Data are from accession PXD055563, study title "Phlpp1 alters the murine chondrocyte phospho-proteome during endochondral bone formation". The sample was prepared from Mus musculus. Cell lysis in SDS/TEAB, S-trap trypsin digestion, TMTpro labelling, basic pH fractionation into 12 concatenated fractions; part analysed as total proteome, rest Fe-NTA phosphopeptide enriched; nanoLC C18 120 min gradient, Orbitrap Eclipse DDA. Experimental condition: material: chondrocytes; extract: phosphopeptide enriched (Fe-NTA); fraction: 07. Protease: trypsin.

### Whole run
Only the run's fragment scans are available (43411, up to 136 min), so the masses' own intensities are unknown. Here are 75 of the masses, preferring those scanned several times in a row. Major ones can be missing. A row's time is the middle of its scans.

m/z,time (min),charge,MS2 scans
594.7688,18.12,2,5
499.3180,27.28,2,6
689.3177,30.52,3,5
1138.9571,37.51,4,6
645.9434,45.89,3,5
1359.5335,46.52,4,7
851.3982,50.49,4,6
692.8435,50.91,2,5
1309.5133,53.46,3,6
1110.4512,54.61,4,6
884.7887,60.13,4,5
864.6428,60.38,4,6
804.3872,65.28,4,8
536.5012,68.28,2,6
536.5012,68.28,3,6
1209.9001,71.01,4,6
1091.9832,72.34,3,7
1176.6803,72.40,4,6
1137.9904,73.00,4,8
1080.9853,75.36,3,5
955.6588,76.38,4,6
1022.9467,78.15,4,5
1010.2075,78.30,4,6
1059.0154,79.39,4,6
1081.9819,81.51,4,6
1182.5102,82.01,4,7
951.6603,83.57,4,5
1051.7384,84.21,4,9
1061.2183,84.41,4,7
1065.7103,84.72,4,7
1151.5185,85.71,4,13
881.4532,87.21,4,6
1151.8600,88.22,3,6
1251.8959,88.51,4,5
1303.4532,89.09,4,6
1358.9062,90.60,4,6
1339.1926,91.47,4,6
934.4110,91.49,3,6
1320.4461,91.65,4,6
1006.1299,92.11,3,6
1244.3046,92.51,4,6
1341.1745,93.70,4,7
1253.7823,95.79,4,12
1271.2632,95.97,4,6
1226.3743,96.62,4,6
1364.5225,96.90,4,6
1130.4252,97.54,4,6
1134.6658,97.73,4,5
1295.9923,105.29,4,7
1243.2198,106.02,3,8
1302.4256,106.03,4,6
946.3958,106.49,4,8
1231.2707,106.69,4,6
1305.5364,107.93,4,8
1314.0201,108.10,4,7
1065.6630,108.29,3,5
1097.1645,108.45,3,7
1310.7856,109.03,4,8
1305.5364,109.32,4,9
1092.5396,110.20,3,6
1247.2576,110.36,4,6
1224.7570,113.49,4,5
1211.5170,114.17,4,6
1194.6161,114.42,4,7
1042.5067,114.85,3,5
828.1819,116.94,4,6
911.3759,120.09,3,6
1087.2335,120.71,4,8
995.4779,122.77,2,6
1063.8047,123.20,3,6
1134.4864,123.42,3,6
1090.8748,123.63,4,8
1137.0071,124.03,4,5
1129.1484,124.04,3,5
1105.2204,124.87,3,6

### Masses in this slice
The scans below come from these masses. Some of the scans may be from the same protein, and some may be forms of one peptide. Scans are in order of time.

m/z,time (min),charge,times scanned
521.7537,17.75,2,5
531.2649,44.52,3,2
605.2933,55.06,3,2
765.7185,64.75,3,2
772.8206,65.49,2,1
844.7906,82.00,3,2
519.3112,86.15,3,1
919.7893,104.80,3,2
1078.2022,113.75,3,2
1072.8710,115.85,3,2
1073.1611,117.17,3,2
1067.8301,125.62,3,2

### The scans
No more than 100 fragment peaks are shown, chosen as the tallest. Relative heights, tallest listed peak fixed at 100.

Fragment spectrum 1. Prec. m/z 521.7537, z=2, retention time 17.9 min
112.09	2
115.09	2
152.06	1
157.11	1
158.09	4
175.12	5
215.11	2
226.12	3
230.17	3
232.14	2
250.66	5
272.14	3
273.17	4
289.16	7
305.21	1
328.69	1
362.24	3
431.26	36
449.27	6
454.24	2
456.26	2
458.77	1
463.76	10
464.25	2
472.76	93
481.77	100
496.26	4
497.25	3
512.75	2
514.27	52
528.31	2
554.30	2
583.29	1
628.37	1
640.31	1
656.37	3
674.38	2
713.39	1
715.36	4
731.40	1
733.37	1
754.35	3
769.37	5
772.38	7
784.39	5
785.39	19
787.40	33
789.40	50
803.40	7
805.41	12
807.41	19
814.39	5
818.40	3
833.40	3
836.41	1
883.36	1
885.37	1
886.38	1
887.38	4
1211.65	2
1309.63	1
Best match: (tmtpro)-GS(ph)PQGGR
Probability: 99%
From: F-actin-uncapping protein LRRC16A (Carmil1, Q6EDY6)
Fragment assignments: 175.12 (y1) | 232.14 (y2) | 289.16 (y3) | 514.27 (y5) | 362.24 (b1) | 754.35 (b4) | 157.11 (y1-H2O) | 158.09 (y1-NH3) | 215.11 (y2-NH3) | 272.14 (y3-NH3) | 497.25 (y5-NH3) | 583.29 (y6-H3PO4) | 431.26 (b2-H3PO4) | 528.31 (b3-H3PO4) | 656.37 (b4-H3PO4) | 713.39 (b5-H3PO4) | 472.76 (p-H3PO4^2+) | 512.75 (p-H2O^2+) | 112.09 (imm. R-NH3) | 305.21 (intact tag)

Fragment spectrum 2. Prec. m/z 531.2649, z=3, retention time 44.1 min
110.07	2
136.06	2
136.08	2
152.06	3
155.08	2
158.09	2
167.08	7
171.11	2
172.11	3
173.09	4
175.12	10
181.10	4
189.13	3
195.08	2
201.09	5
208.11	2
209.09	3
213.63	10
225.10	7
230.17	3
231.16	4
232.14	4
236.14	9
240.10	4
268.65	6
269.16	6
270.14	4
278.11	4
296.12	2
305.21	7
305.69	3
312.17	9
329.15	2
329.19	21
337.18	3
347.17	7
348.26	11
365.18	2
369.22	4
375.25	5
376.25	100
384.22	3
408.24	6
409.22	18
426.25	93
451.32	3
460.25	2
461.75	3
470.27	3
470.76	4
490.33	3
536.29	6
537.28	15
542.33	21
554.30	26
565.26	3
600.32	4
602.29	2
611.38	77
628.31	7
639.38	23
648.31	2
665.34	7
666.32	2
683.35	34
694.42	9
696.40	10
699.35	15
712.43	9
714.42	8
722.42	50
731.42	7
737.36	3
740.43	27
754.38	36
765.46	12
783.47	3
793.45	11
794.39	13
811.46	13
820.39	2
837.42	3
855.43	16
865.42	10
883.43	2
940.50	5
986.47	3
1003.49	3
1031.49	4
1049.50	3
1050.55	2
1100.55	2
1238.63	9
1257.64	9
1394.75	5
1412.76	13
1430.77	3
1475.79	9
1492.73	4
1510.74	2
Best match: (tmtpro)-APS(ph)PTAEQPPGR
Probability: 99%
From: NGFI-A-binding protein 2 (Nab2, Q61127)
Fragment assignments: 175.12 (y1) | 232.14 (y2) | 329.19 (y3) | 426.25 (y4) | 213.63 (y4^2+) | 554.30 (y5) | 683.35 (y6) | 754.38 (y7) | 855.43 (y8) | 376.25 (b1) | 737.36 (b4) | 158.09 (y1-NH3) | 312.17 (y3-NH3) | 408.24 (y4-H2O) | 409.22 (y4-NH3) | 537.28 (y5-NH3) | 665.34 (y6-H2O) | 666.32 (y6-NH3) | 837.42 (y8-H2O) | 542.33 (b3-H3PO4) | 639.38 (b4-H3PO4) | 740.43 (b5-H3PO4) | 820.39 (b5-H2O) | 811.46 (b6-H3PO4) | 940.50 (b7-H3PO4) | 348.26 (a1) | 155.08 (internal PG) | 173.09 (internal TA) | 201.09 (internal AE) | 270.14 (internal PTA) | 329.15 (internal AEQ) | 305.21 (intact tag)

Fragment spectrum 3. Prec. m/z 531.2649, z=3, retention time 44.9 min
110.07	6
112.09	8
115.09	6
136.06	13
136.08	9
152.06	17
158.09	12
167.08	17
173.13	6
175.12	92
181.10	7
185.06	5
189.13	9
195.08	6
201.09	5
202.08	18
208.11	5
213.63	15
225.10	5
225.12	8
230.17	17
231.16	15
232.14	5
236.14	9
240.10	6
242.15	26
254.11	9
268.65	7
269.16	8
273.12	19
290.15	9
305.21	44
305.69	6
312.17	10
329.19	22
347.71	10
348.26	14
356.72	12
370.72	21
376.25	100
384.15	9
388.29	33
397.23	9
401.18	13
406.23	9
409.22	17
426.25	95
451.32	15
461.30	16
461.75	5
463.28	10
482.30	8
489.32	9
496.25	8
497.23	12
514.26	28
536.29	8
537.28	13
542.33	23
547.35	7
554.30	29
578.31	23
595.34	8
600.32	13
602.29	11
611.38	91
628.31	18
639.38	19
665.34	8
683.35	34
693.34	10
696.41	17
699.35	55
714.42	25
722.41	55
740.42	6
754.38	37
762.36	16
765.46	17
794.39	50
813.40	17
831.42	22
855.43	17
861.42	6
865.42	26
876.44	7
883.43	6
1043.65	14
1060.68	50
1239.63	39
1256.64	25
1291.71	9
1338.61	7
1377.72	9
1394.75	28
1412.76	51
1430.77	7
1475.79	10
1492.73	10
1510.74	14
Same precursor as scan 2. Shared peaks include that scan's y2, y3, y4, y4^2+, y5, y6, y7 and y8.
Best match: (tmtpro)-APS(ph)PTAEQPPGR
Probability: 99%
From: NGFI-A-binding protein 2 (Nab2, Q61127)
Fragment assignments: 175.12 (y1) | 232.14 (y2) | 329.19 (y3) | 426.25 (y4) | 213.63 (y4^2+) | 554.30 (y5) | 683.35 (y6) | 754.38 (y7) | 855.43 (y8) | 376.25 (b1) | 158.09 (y1-NH3) | 312.17 (y3-NH3) | 409.22 (y4-NH3) | 537.28 (y5-NH3) | 665.34 (y6-H2O) | 542.33 (b3-H3PO4) | 639.38 (b4-H3PO4) | 740.42 (b5-H3PO4) | 348.26 (a1) | 112.09 (imm. R-NH3) | 305.21 (intact tag)

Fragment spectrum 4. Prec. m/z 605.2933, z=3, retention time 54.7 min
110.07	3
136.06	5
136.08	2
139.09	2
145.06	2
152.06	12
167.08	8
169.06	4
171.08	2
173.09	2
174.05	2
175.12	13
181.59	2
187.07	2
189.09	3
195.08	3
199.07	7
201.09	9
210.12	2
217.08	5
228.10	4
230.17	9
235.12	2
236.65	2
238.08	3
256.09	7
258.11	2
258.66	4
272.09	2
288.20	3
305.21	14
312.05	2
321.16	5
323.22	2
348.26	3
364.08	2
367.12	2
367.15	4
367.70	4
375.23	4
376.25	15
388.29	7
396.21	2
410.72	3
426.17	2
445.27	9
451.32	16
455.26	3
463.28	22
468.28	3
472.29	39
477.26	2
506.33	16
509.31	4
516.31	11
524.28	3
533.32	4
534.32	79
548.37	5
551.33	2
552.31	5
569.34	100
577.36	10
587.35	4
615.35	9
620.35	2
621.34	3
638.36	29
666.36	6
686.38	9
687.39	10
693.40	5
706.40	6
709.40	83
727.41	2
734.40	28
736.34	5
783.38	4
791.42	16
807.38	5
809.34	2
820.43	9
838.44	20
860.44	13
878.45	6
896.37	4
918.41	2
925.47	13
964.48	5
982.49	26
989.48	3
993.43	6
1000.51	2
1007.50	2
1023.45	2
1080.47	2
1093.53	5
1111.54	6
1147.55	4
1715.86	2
Best match: (tmtpro)-ASAAEGSEAS(ph)PPSLR
Probability: 99%
From: Kelch repeat and BTB domain-containing protein 11 (Kbtbd11, Q8BNW9)
Fragment assignments: 175.12 (y1) | 288.20 (y2) | 375.23 (y3) | 472.29 (y4) | 236.65 (y4^2+) | 569.34 (y5) | 736.34 (y6) | 807.38 (y7) | 1023.45 (y9) | 1080.47 (y10) | 376.25 (b1) | 463.28 (b2) | 534.32 (b3) | 734.40 (b5) | 791.42 (b6) | 878.45 (b7) | 1007.50 (b8) | 455.26 (y4-NH3) | 551.33 (y5-H2O) | 552.31 (y5-NH3) | 638.36 (y6-H3PO4) | 709.40 (y7-H3PO4) | 838.44 (y8-H3PO4) | 918.41 (y8-H2O) | 925.47 (y9-H3PO4) | 982.49 (y10-H3PO4) | 1111.54 (y11-H3PO4) | 445.27 (b2-H2O) | 516.31 (b3-H2O) | 587.35 (b4-H2O) | 860.44 (b7-H2O) | 989.48 (b8-H2O) | 1147.55 (b10-H3PO4) | 348.26 (a1) | 506.33 (a3) | 706.40 (a5) | 145.06 (internal GS) | 169.06 (internal EG-H2O) | 173.09 (internal AE-CO) | 187.07 (internal EG) | 189.09 (internal SE-CO) | 199.07 (internal SE-H2O) | 201.09 (internal AE) | 217.08 (internal SE) | 258.11 (internal AEG) | 305.21 (intact tag)

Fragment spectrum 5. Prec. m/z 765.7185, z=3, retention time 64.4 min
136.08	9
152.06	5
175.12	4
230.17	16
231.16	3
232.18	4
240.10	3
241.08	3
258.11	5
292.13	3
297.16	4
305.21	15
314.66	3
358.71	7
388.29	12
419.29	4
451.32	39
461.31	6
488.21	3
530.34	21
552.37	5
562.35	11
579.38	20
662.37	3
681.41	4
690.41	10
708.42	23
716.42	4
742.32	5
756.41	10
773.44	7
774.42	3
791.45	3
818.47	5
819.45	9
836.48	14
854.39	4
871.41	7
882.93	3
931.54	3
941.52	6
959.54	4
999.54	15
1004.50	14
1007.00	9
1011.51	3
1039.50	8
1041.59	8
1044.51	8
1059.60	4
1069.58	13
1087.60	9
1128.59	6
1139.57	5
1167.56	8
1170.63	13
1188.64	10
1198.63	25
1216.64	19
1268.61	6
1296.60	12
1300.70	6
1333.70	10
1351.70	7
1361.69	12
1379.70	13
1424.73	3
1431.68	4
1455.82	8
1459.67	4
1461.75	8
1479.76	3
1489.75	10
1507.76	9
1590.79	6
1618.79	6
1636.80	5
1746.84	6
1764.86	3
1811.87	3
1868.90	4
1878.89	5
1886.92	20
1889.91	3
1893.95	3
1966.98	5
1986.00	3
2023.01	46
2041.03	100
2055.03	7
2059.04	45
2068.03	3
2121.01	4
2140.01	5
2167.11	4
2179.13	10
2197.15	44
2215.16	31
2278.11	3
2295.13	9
Best match: (tmtpro)-RS(ph)WGPAQEYQEQK(tmtpro)
Probability: 99%
From: F-actin-uncapping protein LRRC16A (Carmil1, Q6EDY6)
Fragment assignments: 451.32 (y1) | 579.38 (y2) | 708.42 (y3) | 836.48 (y4) | 999.54 (y5) | 1128.59 (y6) | 1424.73 (y9) | 461.31 (b1) | 231.16 (b1^2+) | 314.66 (b2^2+) | 871.41 (b4) | 1039.50 (b6) | 1167.56 (b7) | 1296.60 (b8) | 1459.67 (b9) | 562.35 (y2-NH3) | 690.41 (y3-H2O) | 818.47 (y4-H2O) | 819.45 (y4-NH3) | 530.34 (b2-H3PO4) | 716.42 (b3-H3PO4) | 358.71 (b3-H3PO4^2+) | 773.44 (b4-H3PO4) | 854.39 (b4-NH3) | 941.52 (b6-H3PO4) | 1069.58 (b7-H3PO4) | 1198.63 (b8-H3PO4) | 1361.69 (b9-H3PO4) | 1489.75 (b10-H3PO4) | 1618.79 (b11-H3PO4) | 1746.84 (b12-H3PO4) | 1011.51 (a6) | 1139.57 (a7) | 1268.61 (a8) | 1431.68 (a9) | 2295.13 (p) | 297.16 (internal PAQ) | 136.08 (imm. Y) | 305.21 (intact tag)

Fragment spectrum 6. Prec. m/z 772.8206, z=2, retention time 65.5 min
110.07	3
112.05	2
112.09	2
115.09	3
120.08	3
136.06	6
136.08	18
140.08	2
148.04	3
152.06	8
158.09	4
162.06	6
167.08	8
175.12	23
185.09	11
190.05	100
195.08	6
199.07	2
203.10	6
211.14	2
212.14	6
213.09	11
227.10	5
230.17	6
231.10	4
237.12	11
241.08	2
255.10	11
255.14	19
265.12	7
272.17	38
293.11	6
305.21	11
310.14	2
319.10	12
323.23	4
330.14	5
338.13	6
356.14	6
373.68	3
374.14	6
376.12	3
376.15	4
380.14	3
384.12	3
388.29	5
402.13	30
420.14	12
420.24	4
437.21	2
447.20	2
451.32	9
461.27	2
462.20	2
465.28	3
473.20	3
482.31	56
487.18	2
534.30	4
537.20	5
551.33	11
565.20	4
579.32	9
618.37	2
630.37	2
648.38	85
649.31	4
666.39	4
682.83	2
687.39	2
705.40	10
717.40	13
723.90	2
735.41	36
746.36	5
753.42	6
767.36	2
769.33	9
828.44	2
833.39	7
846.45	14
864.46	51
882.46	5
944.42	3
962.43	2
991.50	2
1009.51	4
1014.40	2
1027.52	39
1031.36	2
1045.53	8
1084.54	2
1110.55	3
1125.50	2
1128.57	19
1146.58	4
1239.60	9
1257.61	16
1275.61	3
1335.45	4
Best match: (ac)-M(ox)ETYESPS(ph)PLPR
Probability: 99%
From: Microprocessor complex subunit DGCR8 (Dgcr8, Q9EQM6)
Fragment assignments: 175.12 (y1) | 272.17 (y2) | 482.31 (y4) | 649.31 (y5) | 746.36 (y6) | 373.68 (y6^2+) | 833.39 (y7) | 962.43 (y8) | 1125.50 (y9) | 190.05 (b1) | 319.10 (b2) | 420.14 (b3) | 158.09 (y1-NH3) | 255.14 (y2-NH3) | 465.28 (y4-NH3) | 551.33 (y5-H3PO4) | 648.38 (y6-H3PO4) | 735.41 (y7-H3PO4) | 864.46 (y8-H3PO4) | 944.42 (y8-H2O) | 473.20 (y8-NH3^2+) | 1027.52 (y9-H3PO4) | 1128.57 (y10-H3PO4) | 1257.61 (y11-H3PO4) | 255.10 (b2-CH4SO) | 356.14 (b3-CH4SO) | 402.13 (b3-H2O) | 565.20 (b4-H2O) | 162.06 (a1) | 167.08 (internal SP-H2O) | 185.09 (internal SP) | 203.10 (internal ET-CO) | 211.14 (internal PL) | 213.09 (internal ET-H2O) | 231.10 (internal ET) | 237.12 (internal TY-CO) | 265.12 (internal TY) | 293.11 (internal YE) | 380.14 (internal YES) | 112.09 (imm. R-NH3) | 136.08 (imm. Y)

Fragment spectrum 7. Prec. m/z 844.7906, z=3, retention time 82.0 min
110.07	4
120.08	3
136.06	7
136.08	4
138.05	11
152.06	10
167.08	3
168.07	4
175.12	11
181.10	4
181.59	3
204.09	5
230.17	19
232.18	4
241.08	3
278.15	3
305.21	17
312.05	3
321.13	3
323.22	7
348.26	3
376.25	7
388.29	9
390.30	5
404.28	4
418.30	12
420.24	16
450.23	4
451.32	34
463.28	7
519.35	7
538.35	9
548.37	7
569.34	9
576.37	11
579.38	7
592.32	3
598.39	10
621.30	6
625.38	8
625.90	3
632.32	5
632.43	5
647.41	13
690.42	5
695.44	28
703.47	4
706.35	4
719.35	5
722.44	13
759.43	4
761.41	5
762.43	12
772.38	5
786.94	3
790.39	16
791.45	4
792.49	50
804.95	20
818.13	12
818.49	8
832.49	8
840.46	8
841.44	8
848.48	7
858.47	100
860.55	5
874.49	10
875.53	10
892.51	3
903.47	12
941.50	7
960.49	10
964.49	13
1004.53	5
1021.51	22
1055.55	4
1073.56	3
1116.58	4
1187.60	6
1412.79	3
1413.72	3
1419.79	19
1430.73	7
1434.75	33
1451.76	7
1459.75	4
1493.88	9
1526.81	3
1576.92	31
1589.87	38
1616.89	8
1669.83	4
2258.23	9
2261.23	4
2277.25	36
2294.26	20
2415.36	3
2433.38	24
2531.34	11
Best match: (tmtpro)-LTLADK(tmtpro)ENT(ph)PPTLSSTR
Probability: 99%
From: Ribonucleoside-diphosphate reductase subunit M2 (Rrm2, P11157)
Fragment assignments: 175.12 (y1) | 450.23 (y4) | 761.41 (y7) | 858.47 (y8) | 418.30 (b1) | 519.35 (b2) | 632.43 (b3) | 703.47 (b4) | 818.49 (b5) | 625.90 (b6^2+) | 690.42 (b7^2+) | 1493.88 (b8) | 840.46 (y8-H2O) | 841.44 (y8-NH3) | 941.50 (y9-H3PO4) | 1055.55 (y10-H3PO4) | 1616.89 (y12-H3PO4) | 1576.92 (b9-H3PO4) | 390.30 (a1) | 305.21 (intact tag)

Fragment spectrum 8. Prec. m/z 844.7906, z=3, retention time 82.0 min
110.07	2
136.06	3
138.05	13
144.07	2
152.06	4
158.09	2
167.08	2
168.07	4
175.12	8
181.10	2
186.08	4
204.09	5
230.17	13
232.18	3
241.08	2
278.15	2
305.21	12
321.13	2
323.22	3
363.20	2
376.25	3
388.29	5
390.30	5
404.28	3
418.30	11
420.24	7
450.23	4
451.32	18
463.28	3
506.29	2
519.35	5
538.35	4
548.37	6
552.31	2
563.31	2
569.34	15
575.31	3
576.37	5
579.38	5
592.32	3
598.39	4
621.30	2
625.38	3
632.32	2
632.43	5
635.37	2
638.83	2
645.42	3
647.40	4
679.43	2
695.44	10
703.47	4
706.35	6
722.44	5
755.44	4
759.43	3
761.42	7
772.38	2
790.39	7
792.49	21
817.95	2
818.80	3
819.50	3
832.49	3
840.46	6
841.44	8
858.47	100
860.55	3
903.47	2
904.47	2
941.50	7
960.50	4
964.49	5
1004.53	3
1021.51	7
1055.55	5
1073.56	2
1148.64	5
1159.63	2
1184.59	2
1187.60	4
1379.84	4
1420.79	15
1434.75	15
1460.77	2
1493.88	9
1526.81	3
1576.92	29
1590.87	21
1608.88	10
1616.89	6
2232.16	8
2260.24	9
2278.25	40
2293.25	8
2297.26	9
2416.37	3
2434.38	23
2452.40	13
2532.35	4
The same precursor as scan 7 and at about the same time. Shared peaks include scan 7's b2, b3, b4, b8, y1, y4, y7 and y8.
Best match: (tmtpro)-LTLADK(tmtpro)ENT(ph)PPTLSSTR
Probability: 99%
From: Ribonucleoside-diphosphate reductase subunit M2 (Rrm2, P11157)
Fragment assignments: 175.12 (y1) | 363.20 (y3) | 450.23 (y4) | 563.31 (y5) | 761.42 (y7) | 858.47 (y8) | 418.30 (b1) | 519.35 (b2) | 632.43 (b3) | 703.47 (b4) | 1379.84 (b7) | 1493.88 (b8) | 158.09 (y1-NH3) | 840.46 (y8-H2O) | 841.44 (y8-NH3) | 941.50 (y9-H3PO4) | 1055.55 (y10-H3PO4) | 1184.59 (y11-H3PO4) | 1616.89 (y12-H3PO4) | 1576.92 (b9-H3PO4) | 390.30 (a1) | 2532.35 (p) | 305.21 (intact tag)

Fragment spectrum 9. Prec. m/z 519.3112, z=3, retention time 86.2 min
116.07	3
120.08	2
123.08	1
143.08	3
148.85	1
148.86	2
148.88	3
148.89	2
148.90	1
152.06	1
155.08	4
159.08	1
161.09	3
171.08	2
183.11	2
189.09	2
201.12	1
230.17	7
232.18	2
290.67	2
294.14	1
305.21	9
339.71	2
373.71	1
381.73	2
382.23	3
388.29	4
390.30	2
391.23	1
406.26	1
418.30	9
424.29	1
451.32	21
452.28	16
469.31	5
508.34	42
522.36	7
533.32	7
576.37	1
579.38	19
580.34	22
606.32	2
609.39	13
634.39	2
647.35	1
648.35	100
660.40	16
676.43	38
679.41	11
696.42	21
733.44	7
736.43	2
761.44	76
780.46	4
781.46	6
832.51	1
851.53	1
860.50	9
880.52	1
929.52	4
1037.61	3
Best match: (tmtpro)-LDDLVSTGK(tmtpro)
Probability: 99%
From: ATP-dependent RNA helicase DDX1 (Ddx1, Q91VR5)
Fragment assignments: 451.32 (y1) | 508.34 (y2) | 609.39 (y3) | 696.42 (y4) | 418.30 (b1) | 533.32 (b2) | 648.35 (b3) | 761.44 (b4) | 860.50 (b5) | 339.71 (y4-H2O^2+) | 929.52 (b6-H2O) | 390.30 (a1) | 733.44 (a4) | 832.51 (a5) | 159.08 (internal TG) | 161.09 (internal ST-CO) | 171.08 (internal ST-H2O) | 189.09 (internal ST) | 305.21 (intact tag)
Probable co-eluting peptide: (tmtpro)-FQVTVPGAK(tmtpro) (3+), giving 522.36 (y2) | 579.38 (y3) | 580.34 (b2) | 676.43 (y4) | 679.41 (b3) | 780.46 (b4)

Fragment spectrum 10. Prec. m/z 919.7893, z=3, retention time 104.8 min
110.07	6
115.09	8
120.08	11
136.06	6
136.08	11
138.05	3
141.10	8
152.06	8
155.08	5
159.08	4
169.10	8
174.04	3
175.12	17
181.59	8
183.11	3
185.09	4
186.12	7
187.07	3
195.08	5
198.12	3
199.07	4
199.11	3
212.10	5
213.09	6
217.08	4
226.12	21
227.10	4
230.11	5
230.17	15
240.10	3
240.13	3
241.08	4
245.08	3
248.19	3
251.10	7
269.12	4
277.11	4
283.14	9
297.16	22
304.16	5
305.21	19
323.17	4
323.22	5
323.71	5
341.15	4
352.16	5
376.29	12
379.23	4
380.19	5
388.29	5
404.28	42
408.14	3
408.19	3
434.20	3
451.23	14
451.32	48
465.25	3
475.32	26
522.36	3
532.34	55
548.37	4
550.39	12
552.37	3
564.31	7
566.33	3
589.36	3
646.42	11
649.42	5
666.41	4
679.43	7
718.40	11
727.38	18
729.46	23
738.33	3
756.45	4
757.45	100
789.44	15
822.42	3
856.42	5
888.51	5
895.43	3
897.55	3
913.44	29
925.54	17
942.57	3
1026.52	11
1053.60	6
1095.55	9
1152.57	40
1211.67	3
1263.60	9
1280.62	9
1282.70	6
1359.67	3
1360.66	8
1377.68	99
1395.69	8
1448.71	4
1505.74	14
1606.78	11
Best match: (tmtpro)-VAGPQPAQTGAPQGS(ph)LGEYLFER
Probability: 99%
From: Ferritin light chain 1 (Ftl1, P29391)
Fragment assignments: 175.12 (y1) | 304.16 (y2) | 451.23 (y3) | 226.12 (y3^2+) | 564.31 (y4) | 727.38 (y5) | 856.42 (y6) | 913.44 (y7) | 1026.52 (y8) | 738.33 (y12^2+) | 404.28 (b1) | 475.32 (b2) | 532.34 (b3) | 757.45 (b5) | 925.54 (b7) | 1053.60 (b8) | 1211.67 (b10) | 1282.70 (b11) | 434.20 (y3-NH3) | 895.43 (y7-H2O) | 1095.55 (y9-H3PO4) | 1152.57 (y10-H3PO4) | 1280.62 (y11-H3PO4) | 1377.68 (y12-H3PO4) | 1448.71 (y13-H3PO4) | 1505.74 (y14-H3PO4) | 1606.78 (y15-H3PO4) | 376.29 (a1) | 729.46 (a5) | 897.55 (a7) | 141.10 (internal PA-CO) | 155.08 (internal GP) | 159.08 (internal TG) | 169.10 (internal PA) | 187.07 (internal GE) | 212.10 (internal QT-H2O) | 230.11 (internal QT) | 283.14 (internal GPQ) | 297.16 (internal QPA) | 323.17 (internal PQP) | 380.19 (internal GPQP) | 120.08 (imm. F) | 136.08 (imm. Y) | 305.21 (intact tag)

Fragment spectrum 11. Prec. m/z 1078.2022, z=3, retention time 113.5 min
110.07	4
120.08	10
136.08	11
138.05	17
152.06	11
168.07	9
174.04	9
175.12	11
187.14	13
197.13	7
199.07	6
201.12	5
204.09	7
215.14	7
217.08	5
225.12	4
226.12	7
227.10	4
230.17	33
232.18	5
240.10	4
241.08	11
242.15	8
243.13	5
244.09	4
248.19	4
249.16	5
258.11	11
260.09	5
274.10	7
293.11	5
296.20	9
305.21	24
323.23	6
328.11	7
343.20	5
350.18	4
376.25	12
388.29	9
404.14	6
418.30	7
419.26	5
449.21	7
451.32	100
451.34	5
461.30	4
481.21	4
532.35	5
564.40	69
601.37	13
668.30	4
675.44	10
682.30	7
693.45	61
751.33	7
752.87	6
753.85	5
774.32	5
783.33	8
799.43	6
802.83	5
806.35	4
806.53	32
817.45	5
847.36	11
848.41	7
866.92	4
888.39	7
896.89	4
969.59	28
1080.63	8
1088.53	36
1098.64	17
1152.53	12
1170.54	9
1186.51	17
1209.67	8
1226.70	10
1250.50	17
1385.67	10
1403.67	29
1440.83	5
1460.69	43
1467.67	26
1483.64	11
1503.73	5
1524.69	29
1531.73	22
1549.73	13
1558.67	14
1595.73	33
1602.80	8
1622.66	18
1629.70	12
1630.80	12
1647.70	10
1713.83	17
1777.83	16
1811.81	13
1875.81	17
Best match: (tmtpro)-ARS(ph)M(ox)DSSDLSDGAVTLQEYLELK(tmtpro)
Probability: 90%
From: ARF GTPase-activating protein GIT1 (Git1, Q68FF6)
Fragment assignments: 451.32 (y1) | 564.40 (y2) | 693.45 (y3) | 806.53 (y4) | 969.59 (y5) | 1098.64 (y6) | 1226.70 (y7) | 1440.83 (y9) | 376.25 (b1) | 532.35 (b2) | 350.18 (b3^2+) | 481.21 (b5^2+) | 1250.50 (b8) | 682.30 (b9^2+) | 783.33 (b11^2+) | 1622.66 (b12) | 847.36 (b13^2+) | 896.89 (b14^2+) | 675.44 (y3-H2O) | 1080.63 (y6-H2O) | 1209.67 (y7-NH3) | 601.37 (b3-H3PO4) | 1152.53 (b8-H3PO4) | 1186.51 (b8-CH4SO) | 1467.67 (b11-H3PO4) | 774.32 (b11-H2O^2+) | 1524.69 (b12-H3PO4) | 1558.67 (b12-CH4SO) | 802.83 (b12-H2O^2+) | 1595.73 (b13-H3PO4) | 1629.70 (b13-CH4SO) | 1875.81 (b15-H2O) | 187.14 (internal TL-CO) | 197.13 (internal TL-H2O) | 201.12 (internal LS) | 215.14 (internal TL) | 225.12 (internal LE-H2O) | 240.10 (internal QE-H2O) | 242.15 (internal LQ) | 243.13 (internal LE) | 244.09 (internal DGA) | 258.11 (internal QE) | 260.09 (internal SDG) | 293.11 (internal EY) | 343.20 (internal TLQ) | 136.08 (imm. Y) | 305.21 (intact tag)

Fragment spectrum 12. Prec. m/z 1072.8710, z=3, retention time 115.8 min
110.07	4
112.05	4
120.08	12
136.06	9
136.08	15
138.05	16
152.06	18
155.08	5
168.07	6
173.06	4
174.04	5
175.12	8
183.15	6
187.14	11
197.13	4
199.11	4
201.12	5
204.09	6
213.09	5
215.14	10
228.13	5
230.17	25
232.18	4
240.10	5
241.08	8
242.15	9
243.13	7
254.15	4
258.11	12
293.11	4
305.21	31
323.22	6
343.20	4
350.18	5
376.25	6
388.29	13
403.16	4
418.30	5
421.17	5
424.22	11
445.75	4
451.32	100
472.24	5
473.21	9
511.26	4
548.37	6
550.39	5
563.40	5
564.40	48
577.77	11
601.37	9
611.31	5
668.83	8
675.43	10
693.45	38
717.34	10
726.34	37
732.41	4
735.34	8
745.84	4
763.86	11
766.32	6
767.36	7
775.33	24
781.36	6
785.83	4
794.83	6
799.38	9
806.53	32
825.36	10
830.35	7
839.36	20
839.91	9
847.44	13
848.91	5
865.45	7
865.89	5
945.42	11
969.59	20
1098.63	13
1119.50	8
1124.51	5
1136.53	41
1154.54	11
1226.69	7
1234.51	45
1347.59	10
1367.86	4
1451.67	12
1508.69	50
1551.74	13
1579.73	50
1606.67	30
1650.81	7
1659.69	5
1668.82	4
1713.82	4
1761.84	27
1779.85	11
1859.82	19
Relative to scan 11, this peptide measures about 15.99 Da lighter. Recurring here: scan 11's b3^2+, y1, y2, y3, y4, y5, y6 and y7. Shifted by that mass, divided by the ion's charge: that scan's b5^2+ to 473.21, b8 to 1234.51, b11^2+ to 775.33, b12 to 1606.67, b13^2+ to 839.36.
Best match: (tmtpro)-ARS(ph)MDSSDLSDGAVTLQEYLELK(tmtpro)
Probability: 99%
From: ARF GTPase-activating protein GIT1 (Git1, Q68FF6)
Fragment assignments: 451.32 (y1) | 564.40 (y2) | 693.45 (y3) | 806.53 (y4) | 969.59 (y5) | 1098.63 (y6) | 1226.69 (y7) | 376.25 (b1) | 350.18 (b3^2+) | 945.42 (b5) | 473.21 (b5^2+) | 1234.51 (b8) | 1347.59 (b9) | 775.33 (b11^2+) | 1606.67 (b12) | 839.36 (b13^2+) | 1124.51 (b18^2+) | 675.43 (y3-H2O) | 601.37 (b3-H3PO4) | 732.41 (b4-H3PO4) | 847.44 (b5-H3PO4) | 424.22 (b5-H3PO4^2+) | 511.26 (b7-H3PO4^2+) | 1136.53 (b8-H3PO4) | 668.83 (b10-H3PO4^2+) | 1451.67 (b11-H3PO4) | 726.34 (b11-H3PO4^2+) | 766.32 (b11-H2O^2+) | 1508.69 (b12-H3PO4) | 794.83 (b12-H2O^2+) | 1579.73 (b13-H3PO4) | 1659.69 (b13-H2O) | 830.35 (b13-H2O^2+) | 839.91 (b14-H3PO4^2+) | 1779.85 (b15-H3PO4) | 1859.82 (b15-H2O) | 173.06 (internal DG) | 187.14 (internal TL-CO) | 197.13 (internal TL-H2O) | 201.12 (internal LS) | 215.14 (internal TL) | 228.13 (internal GAV) | 240.10 (internal QE-H2O) | 242.15 (internal LQ) | 243.13 (internal LE) | 258.11 (internal QE) | 293.11 (internal EY) | 343.20 (internal TLQ) | 403.16 (internal QEY-H2O) | 421.17 (internal QEY) | 136.08 (imm. Y) | 305.21 (intact tag)

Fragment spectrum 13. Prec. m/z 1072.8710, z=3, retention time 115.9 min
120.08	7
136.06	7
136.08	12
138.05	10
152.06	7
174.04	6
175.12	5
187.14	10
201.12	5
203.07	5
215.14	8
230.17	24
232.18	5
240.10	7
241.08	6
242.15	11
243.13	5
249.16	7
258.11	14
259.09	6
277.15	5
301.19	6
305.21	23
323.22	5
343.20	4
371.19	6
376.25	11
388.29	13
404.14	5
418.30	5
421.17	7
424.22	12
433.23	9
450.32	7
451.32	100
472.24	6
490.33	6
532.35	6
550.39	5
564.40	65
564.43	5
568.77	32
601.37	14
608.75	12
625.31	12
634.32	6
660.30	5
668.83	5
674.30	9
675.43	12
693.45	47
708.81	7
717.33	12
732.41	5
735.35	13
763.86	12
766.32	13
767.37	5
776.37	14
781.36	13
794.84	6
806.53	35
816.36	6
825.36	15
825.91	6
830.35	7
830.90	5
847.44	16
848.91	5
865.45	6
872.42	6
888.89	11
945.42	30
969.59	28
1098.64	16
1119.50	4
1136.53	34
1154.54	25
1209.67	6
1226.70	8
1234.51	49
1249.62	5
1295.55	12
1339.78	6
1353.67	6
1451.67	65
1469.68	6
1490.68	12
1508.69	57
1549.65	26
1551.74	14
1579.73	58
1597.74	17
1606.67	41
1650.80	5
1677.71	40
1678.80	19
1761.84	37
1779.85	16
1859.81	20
Same precursor as scan 12 and at about the same time. Shared peaks include that scan's b12, y1, y2, y3, y4, y5, y6 and y7.
Best match: (tmtpro)-ARS(ph)MDSSDLSDGAVTLQEYLELK(tmtpro)
Probability: 95%
From: ARF GTPase-activating protein GIT1 (Git1, Q68FF6)
Fragment assignments: 451.32 (y1) | 564.40 (y2) | 693.45 (y3) | 806.53 (y4) | 969.59 (y5) | 1098.64 (y6) | 1226.70 (y7) | 1339.78 (y8) | 376.25 (b1) | 532.35 (b2) | 945.42 (b5) | 1234.51 (b8) | 674.30 (b9^2+) | 1549.65 (b11) | 1606.67 (b12) | 1677.71 (b13) | 888.89 (b14^2+) | 675.43 (y3-H2O) | 1209.67 (y7-NH3) | 601.37 (b3-H3PO4) | 301.19 (b3-H3PO4^2+) | 732.41 (b4-H3PO4) | 847.44 (b5-H3PO4) | 424.22 (b5-H3PO4^2+) | 1136.53 (b8-H3PO4) | 568.77 (b8-H3PO4^2+) | 608.75 (b8-H2O^2+) | 1249.62 (b9-H3PO4) | 625.31 (b9-H3PO4^2+) | 668.83 (b10-H3PO4^2+) | 708.81 (b10-H2O^2+) | 1451.67 (b11-H3PO4) | 766.32 (b11-H2O^2+) | 1508.69 (b12-H3PO4) | 794.84 (b12-H2O^2+) | 1579.73 (b13-H3PO4) | 830.35 (b13-H2O^2+) | 1678.80 (b14-H3PO4) | 1779.85 (b15-H3PO4) | 1859.81 (b15-H2O) | 187.14 (internal TL-CO) | 201.12 (internal LS) | 203.07 (internal DS) | 215.14 (internal TL) | 240.10 (internal QE-H2O) | 242.15 (internal LQ) | 243.13 (internal LE) | 249.16 (internal YL-CO) | 258.11 (internal QE) | 277.15 (internal YL) | 343.20 (internal TLQ) | 371.19 (internal LQE) | 421.17 (internal QEY) | 472.24 (internal TLQE) | 136.08 (imm. Y) | 305.21 (intact tag)

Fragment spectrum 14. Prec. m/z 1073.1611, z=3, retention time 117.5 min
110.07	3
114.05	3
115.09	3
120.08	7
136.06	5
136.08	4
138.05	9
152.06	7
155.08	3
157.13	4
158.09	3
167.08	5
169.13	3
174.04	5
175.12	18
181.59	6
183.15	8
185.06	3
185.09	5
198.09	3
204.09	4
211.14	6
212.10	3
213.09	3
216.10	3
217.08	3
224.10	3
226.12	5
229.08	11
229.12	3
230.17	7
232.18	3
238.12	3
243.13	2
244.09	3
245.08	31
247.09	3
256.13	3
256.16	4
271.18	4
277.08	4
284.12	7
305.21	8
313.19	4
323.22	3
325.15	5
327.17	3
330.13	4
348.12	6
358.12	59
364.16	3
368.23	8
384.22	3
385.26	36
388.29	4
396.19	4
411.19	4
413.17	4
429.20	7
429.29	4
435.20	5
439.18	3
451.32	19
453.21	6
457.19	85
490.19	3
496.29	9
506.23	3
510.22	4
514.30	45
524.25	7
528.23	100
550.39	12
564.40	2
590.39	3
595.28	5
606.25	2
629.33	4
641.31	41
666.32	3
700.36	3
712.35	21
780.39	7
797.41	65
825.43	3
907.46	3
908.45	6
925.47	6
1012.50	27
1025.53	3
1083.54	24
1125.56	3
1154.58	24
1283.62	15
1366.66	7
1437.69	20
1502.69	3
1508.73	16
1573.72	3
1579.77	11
Best match: (ac)-ADEVALALQAAGS(ph)PSAAAAM(ox)EAASQPADEPLR
Probability: 80%
Runners-up: (ac)-ADEVALALQAAGSPS(ph)AAAAM(ox)EAASQPADEPLR (confidence 15%)
From: NAD-dependent protein deacetylase sirtuin-1 (Sirt1, Q923E4)
Fragment assignments, taking the likeliest candidate: 175.12 (y1) | 385.26 (y3) | 514.30 (y4) | 629.33 (y5) | 700.36 (y6) | 797.41 (y7) | 925.47 (y8) | 1012.50 (y9) | 1083.54 (y10) | 1154.58 (y11) | 1283.62 (y12) | 114.05 (b1) | 229.08 (b2) | 358.12 (b3) | 457.19 (b4) | 528.23 (b5) | 641.31 (b6) | 712.35 (b7) | 825.43 (b8) | 158.09 (y1-NH3) | 271.18 (y2-NH3) | 368.23 (y3-NH3) | 496.29 (y4-H2O) | 780.39 (y7-NH3) | 907.46 (y8-H2O) | 908.45 (y8-NH3) | 1366.66 (y13-CH4SO) | 1437.69 (y14-CH4SO) | 1508.73 (y15-CH4SO) | 1579.77 (y16-CH4SO) | 439.18 (b4-H2O) | 510.22 (b5-H2O) | 330.13 (a3) | 429.20 (a4) | 167.08 (internal PS-H2O) | 183.15 (internal PL-CO) | 185.09 (internal PS) | 198.09 (internal SQ-H2O) | 211.14 (internal PL) | 216.10 (internal SQ) | 217.08 (internal DE-CO) | 226.12 (internal QP) | 229.12 (internal EV) | 238.12 (internal PSA-H2O) | 245.08 (internal DE) | 256.13 (internal PSA) | 256.16 (internal ALA) | 277.08 (internal M(ox)E) | 284.12 (internal PAD) | 313.19 (internal ALQ) | 327.17 (internal PSAA) | 348.12 (internal AM(ox)E) | 384.22 (internal ALQA) | 413.17 (internal PADE)

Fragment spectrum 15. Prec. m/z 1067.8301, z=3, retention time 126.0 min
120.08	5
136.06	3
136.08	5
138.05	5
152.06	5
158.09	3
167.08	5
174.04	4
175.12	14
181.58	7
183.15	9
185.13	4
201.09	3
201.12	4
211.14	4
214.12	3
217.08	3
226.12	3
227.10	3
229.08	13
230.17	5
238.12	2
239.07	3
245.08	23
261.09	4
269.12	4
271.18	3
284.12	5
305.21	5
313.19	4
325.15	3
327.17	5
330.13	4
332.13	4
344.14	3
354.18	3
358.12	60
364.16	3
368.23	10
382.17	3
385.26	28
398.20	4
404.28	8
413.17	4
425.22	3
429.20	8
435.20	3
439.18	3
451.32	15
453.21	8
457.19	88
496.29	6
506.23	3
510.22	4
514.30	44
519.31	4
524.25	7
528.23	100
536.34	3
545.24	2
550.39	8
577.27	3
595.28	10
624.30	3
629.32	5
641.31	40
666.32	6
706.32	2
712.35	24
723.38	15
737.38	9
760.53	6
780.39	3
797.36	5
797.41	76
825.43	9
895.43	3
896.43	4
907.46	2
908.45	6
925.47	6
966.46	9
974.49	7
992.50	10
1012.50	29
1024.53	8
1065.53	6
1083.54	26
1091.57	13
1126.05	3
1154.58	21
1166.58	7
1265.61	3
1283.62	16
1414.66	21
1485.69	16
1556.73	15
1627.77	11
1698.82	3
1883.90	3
Best match: (ac)-ADEVALALQAAGS(ph)PSAAAAMEAASQPADEPLR
Probability: 90%
Runners-up: (ac)-ADEVALALQAAGSPS(ph)AAAAMEAASQPADEPLR (confidence 10%)
From: NAD-dependent protein deacetylase sirtuin-1 (Sirt1, Q923E4)
Fragment assignments, taking the likeliest candidate: 175.12 (y1) | 385.26 (y3) | 514.30 (y4) | 629.32 (y5) | 797.41 (y7) | 925.47 (y8) | 1012.50 (y9) | 1083.54 (y10) | 1154.58 (y11) | 1283.62 (y12) | 1414.66 (y13) | 1485.69 (y14) | 1556.73 (y15) | 1627.77 (y16) | 1698.82 (y17) | 229.08 (b2) | 358.12 (b3) | 457.19 (b4) | 528.23 (b5) | 641.31 (b6) | 712.35 (b7) | 825.43 (b8) | 1024.53 (b10) | 158.09 (y1-NH3) | 271.18 (y2-NH3) | 368.23 (y3-NH3) | 496.29 (y4-H2O) | 780.39 (y7-NH3) | 907.46 (y8-H2O) | 908.45 (y8-NH3) | 1065.53 (y10-H2O) | 1265.61 (y12-H2O) | 439.18 (b4-H2O) | 510.22 (b5-H2O) | 201.09 (a2) | 330.13 (a3) | 429.20 (a4) | 183.15 (internal PL-CO) | 185.13 (internal AL) | 211.14 (internal PL) | 214.12 (internal AAA) | 217.08 (internal DE-CO) | 226.12 (internal QP) | 227.10 (internal EP) | 245.08 (internal DE) | 261.09 (internal ME) | 284.12 (internal PAD) | 313.19 (internal ALQ) | 327.17 (internal PSAA) | 332.13 (internal AME) | 344.14 (internal DEV) | 398.20 (internal PSAAA) | 413.17 (internal PADE)

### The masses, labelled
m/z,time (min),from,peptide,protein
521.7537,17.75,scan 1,(tmtpro)-GS(ph)PQGGR,Carmil1
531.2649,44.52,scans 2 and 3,(tmtpro)-APS(ph)PTAEQPPGR,Nab2
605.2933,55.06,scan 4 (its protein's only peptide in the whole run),(tmtpro)-ASAAEGSEAS(ph)PPSLR,Kbtbd11 (rests on one peptide)
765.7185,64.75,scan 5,(tmtpro)-RS(ph)WGPAQEYQEQK(tmtpro),Carmil1
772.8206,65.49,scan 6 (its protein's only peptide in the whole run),(ac)-M(ox)ETYESPS(ph)PLPR,Dgcr8 (rests on one peptide)
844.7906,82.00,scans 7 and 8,(tmtpro)-LTLADK(tmtpro)ENT(ph)PPTLSSTR,Rrm2
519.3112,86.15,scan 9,(tmtpro)-LDDLVSTGK(tmtpro),Ddx1
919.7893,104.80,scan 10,(tmtpro)-VAGPQPAQTGAPQGS(ph)LGEYLFER,Ftl1
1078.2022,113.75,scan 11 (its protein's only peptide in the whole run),(tmtpro)-ARS(ph)M(ox)DSSDLSDGAVTLQEYLELK(tmtpro),Git1 (rests on one peptide)
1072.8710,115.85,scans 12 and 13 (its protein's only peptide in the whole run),(tmtpro)-ARS(ph)MDSSDLSDGAVTLQEYLELK(tmtpro),Git1 (rests on one peptide)
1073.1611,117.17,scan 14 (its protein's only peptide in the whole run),(ac)-ADEVALALQAAGS(ph)PSAAAAM(ox)EAASQPADEPLR (site uncertain),Sirt1 (rests on one peptide)
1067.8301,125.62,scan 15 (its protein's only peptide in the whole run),(ac)-ADEVALALQAAGS(ph)PSAAAAMEAASQPADEPLR (site uncertain),Sirt1 (rests on one peptide)

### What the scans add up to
- Scans 1 and 5: 2 peptides of F-actin-uncapping protein LRRC16A (Carmil1, Q6EDY6). These scans cover residues 1152-1158 and 1334-1346 of its 1374 residues.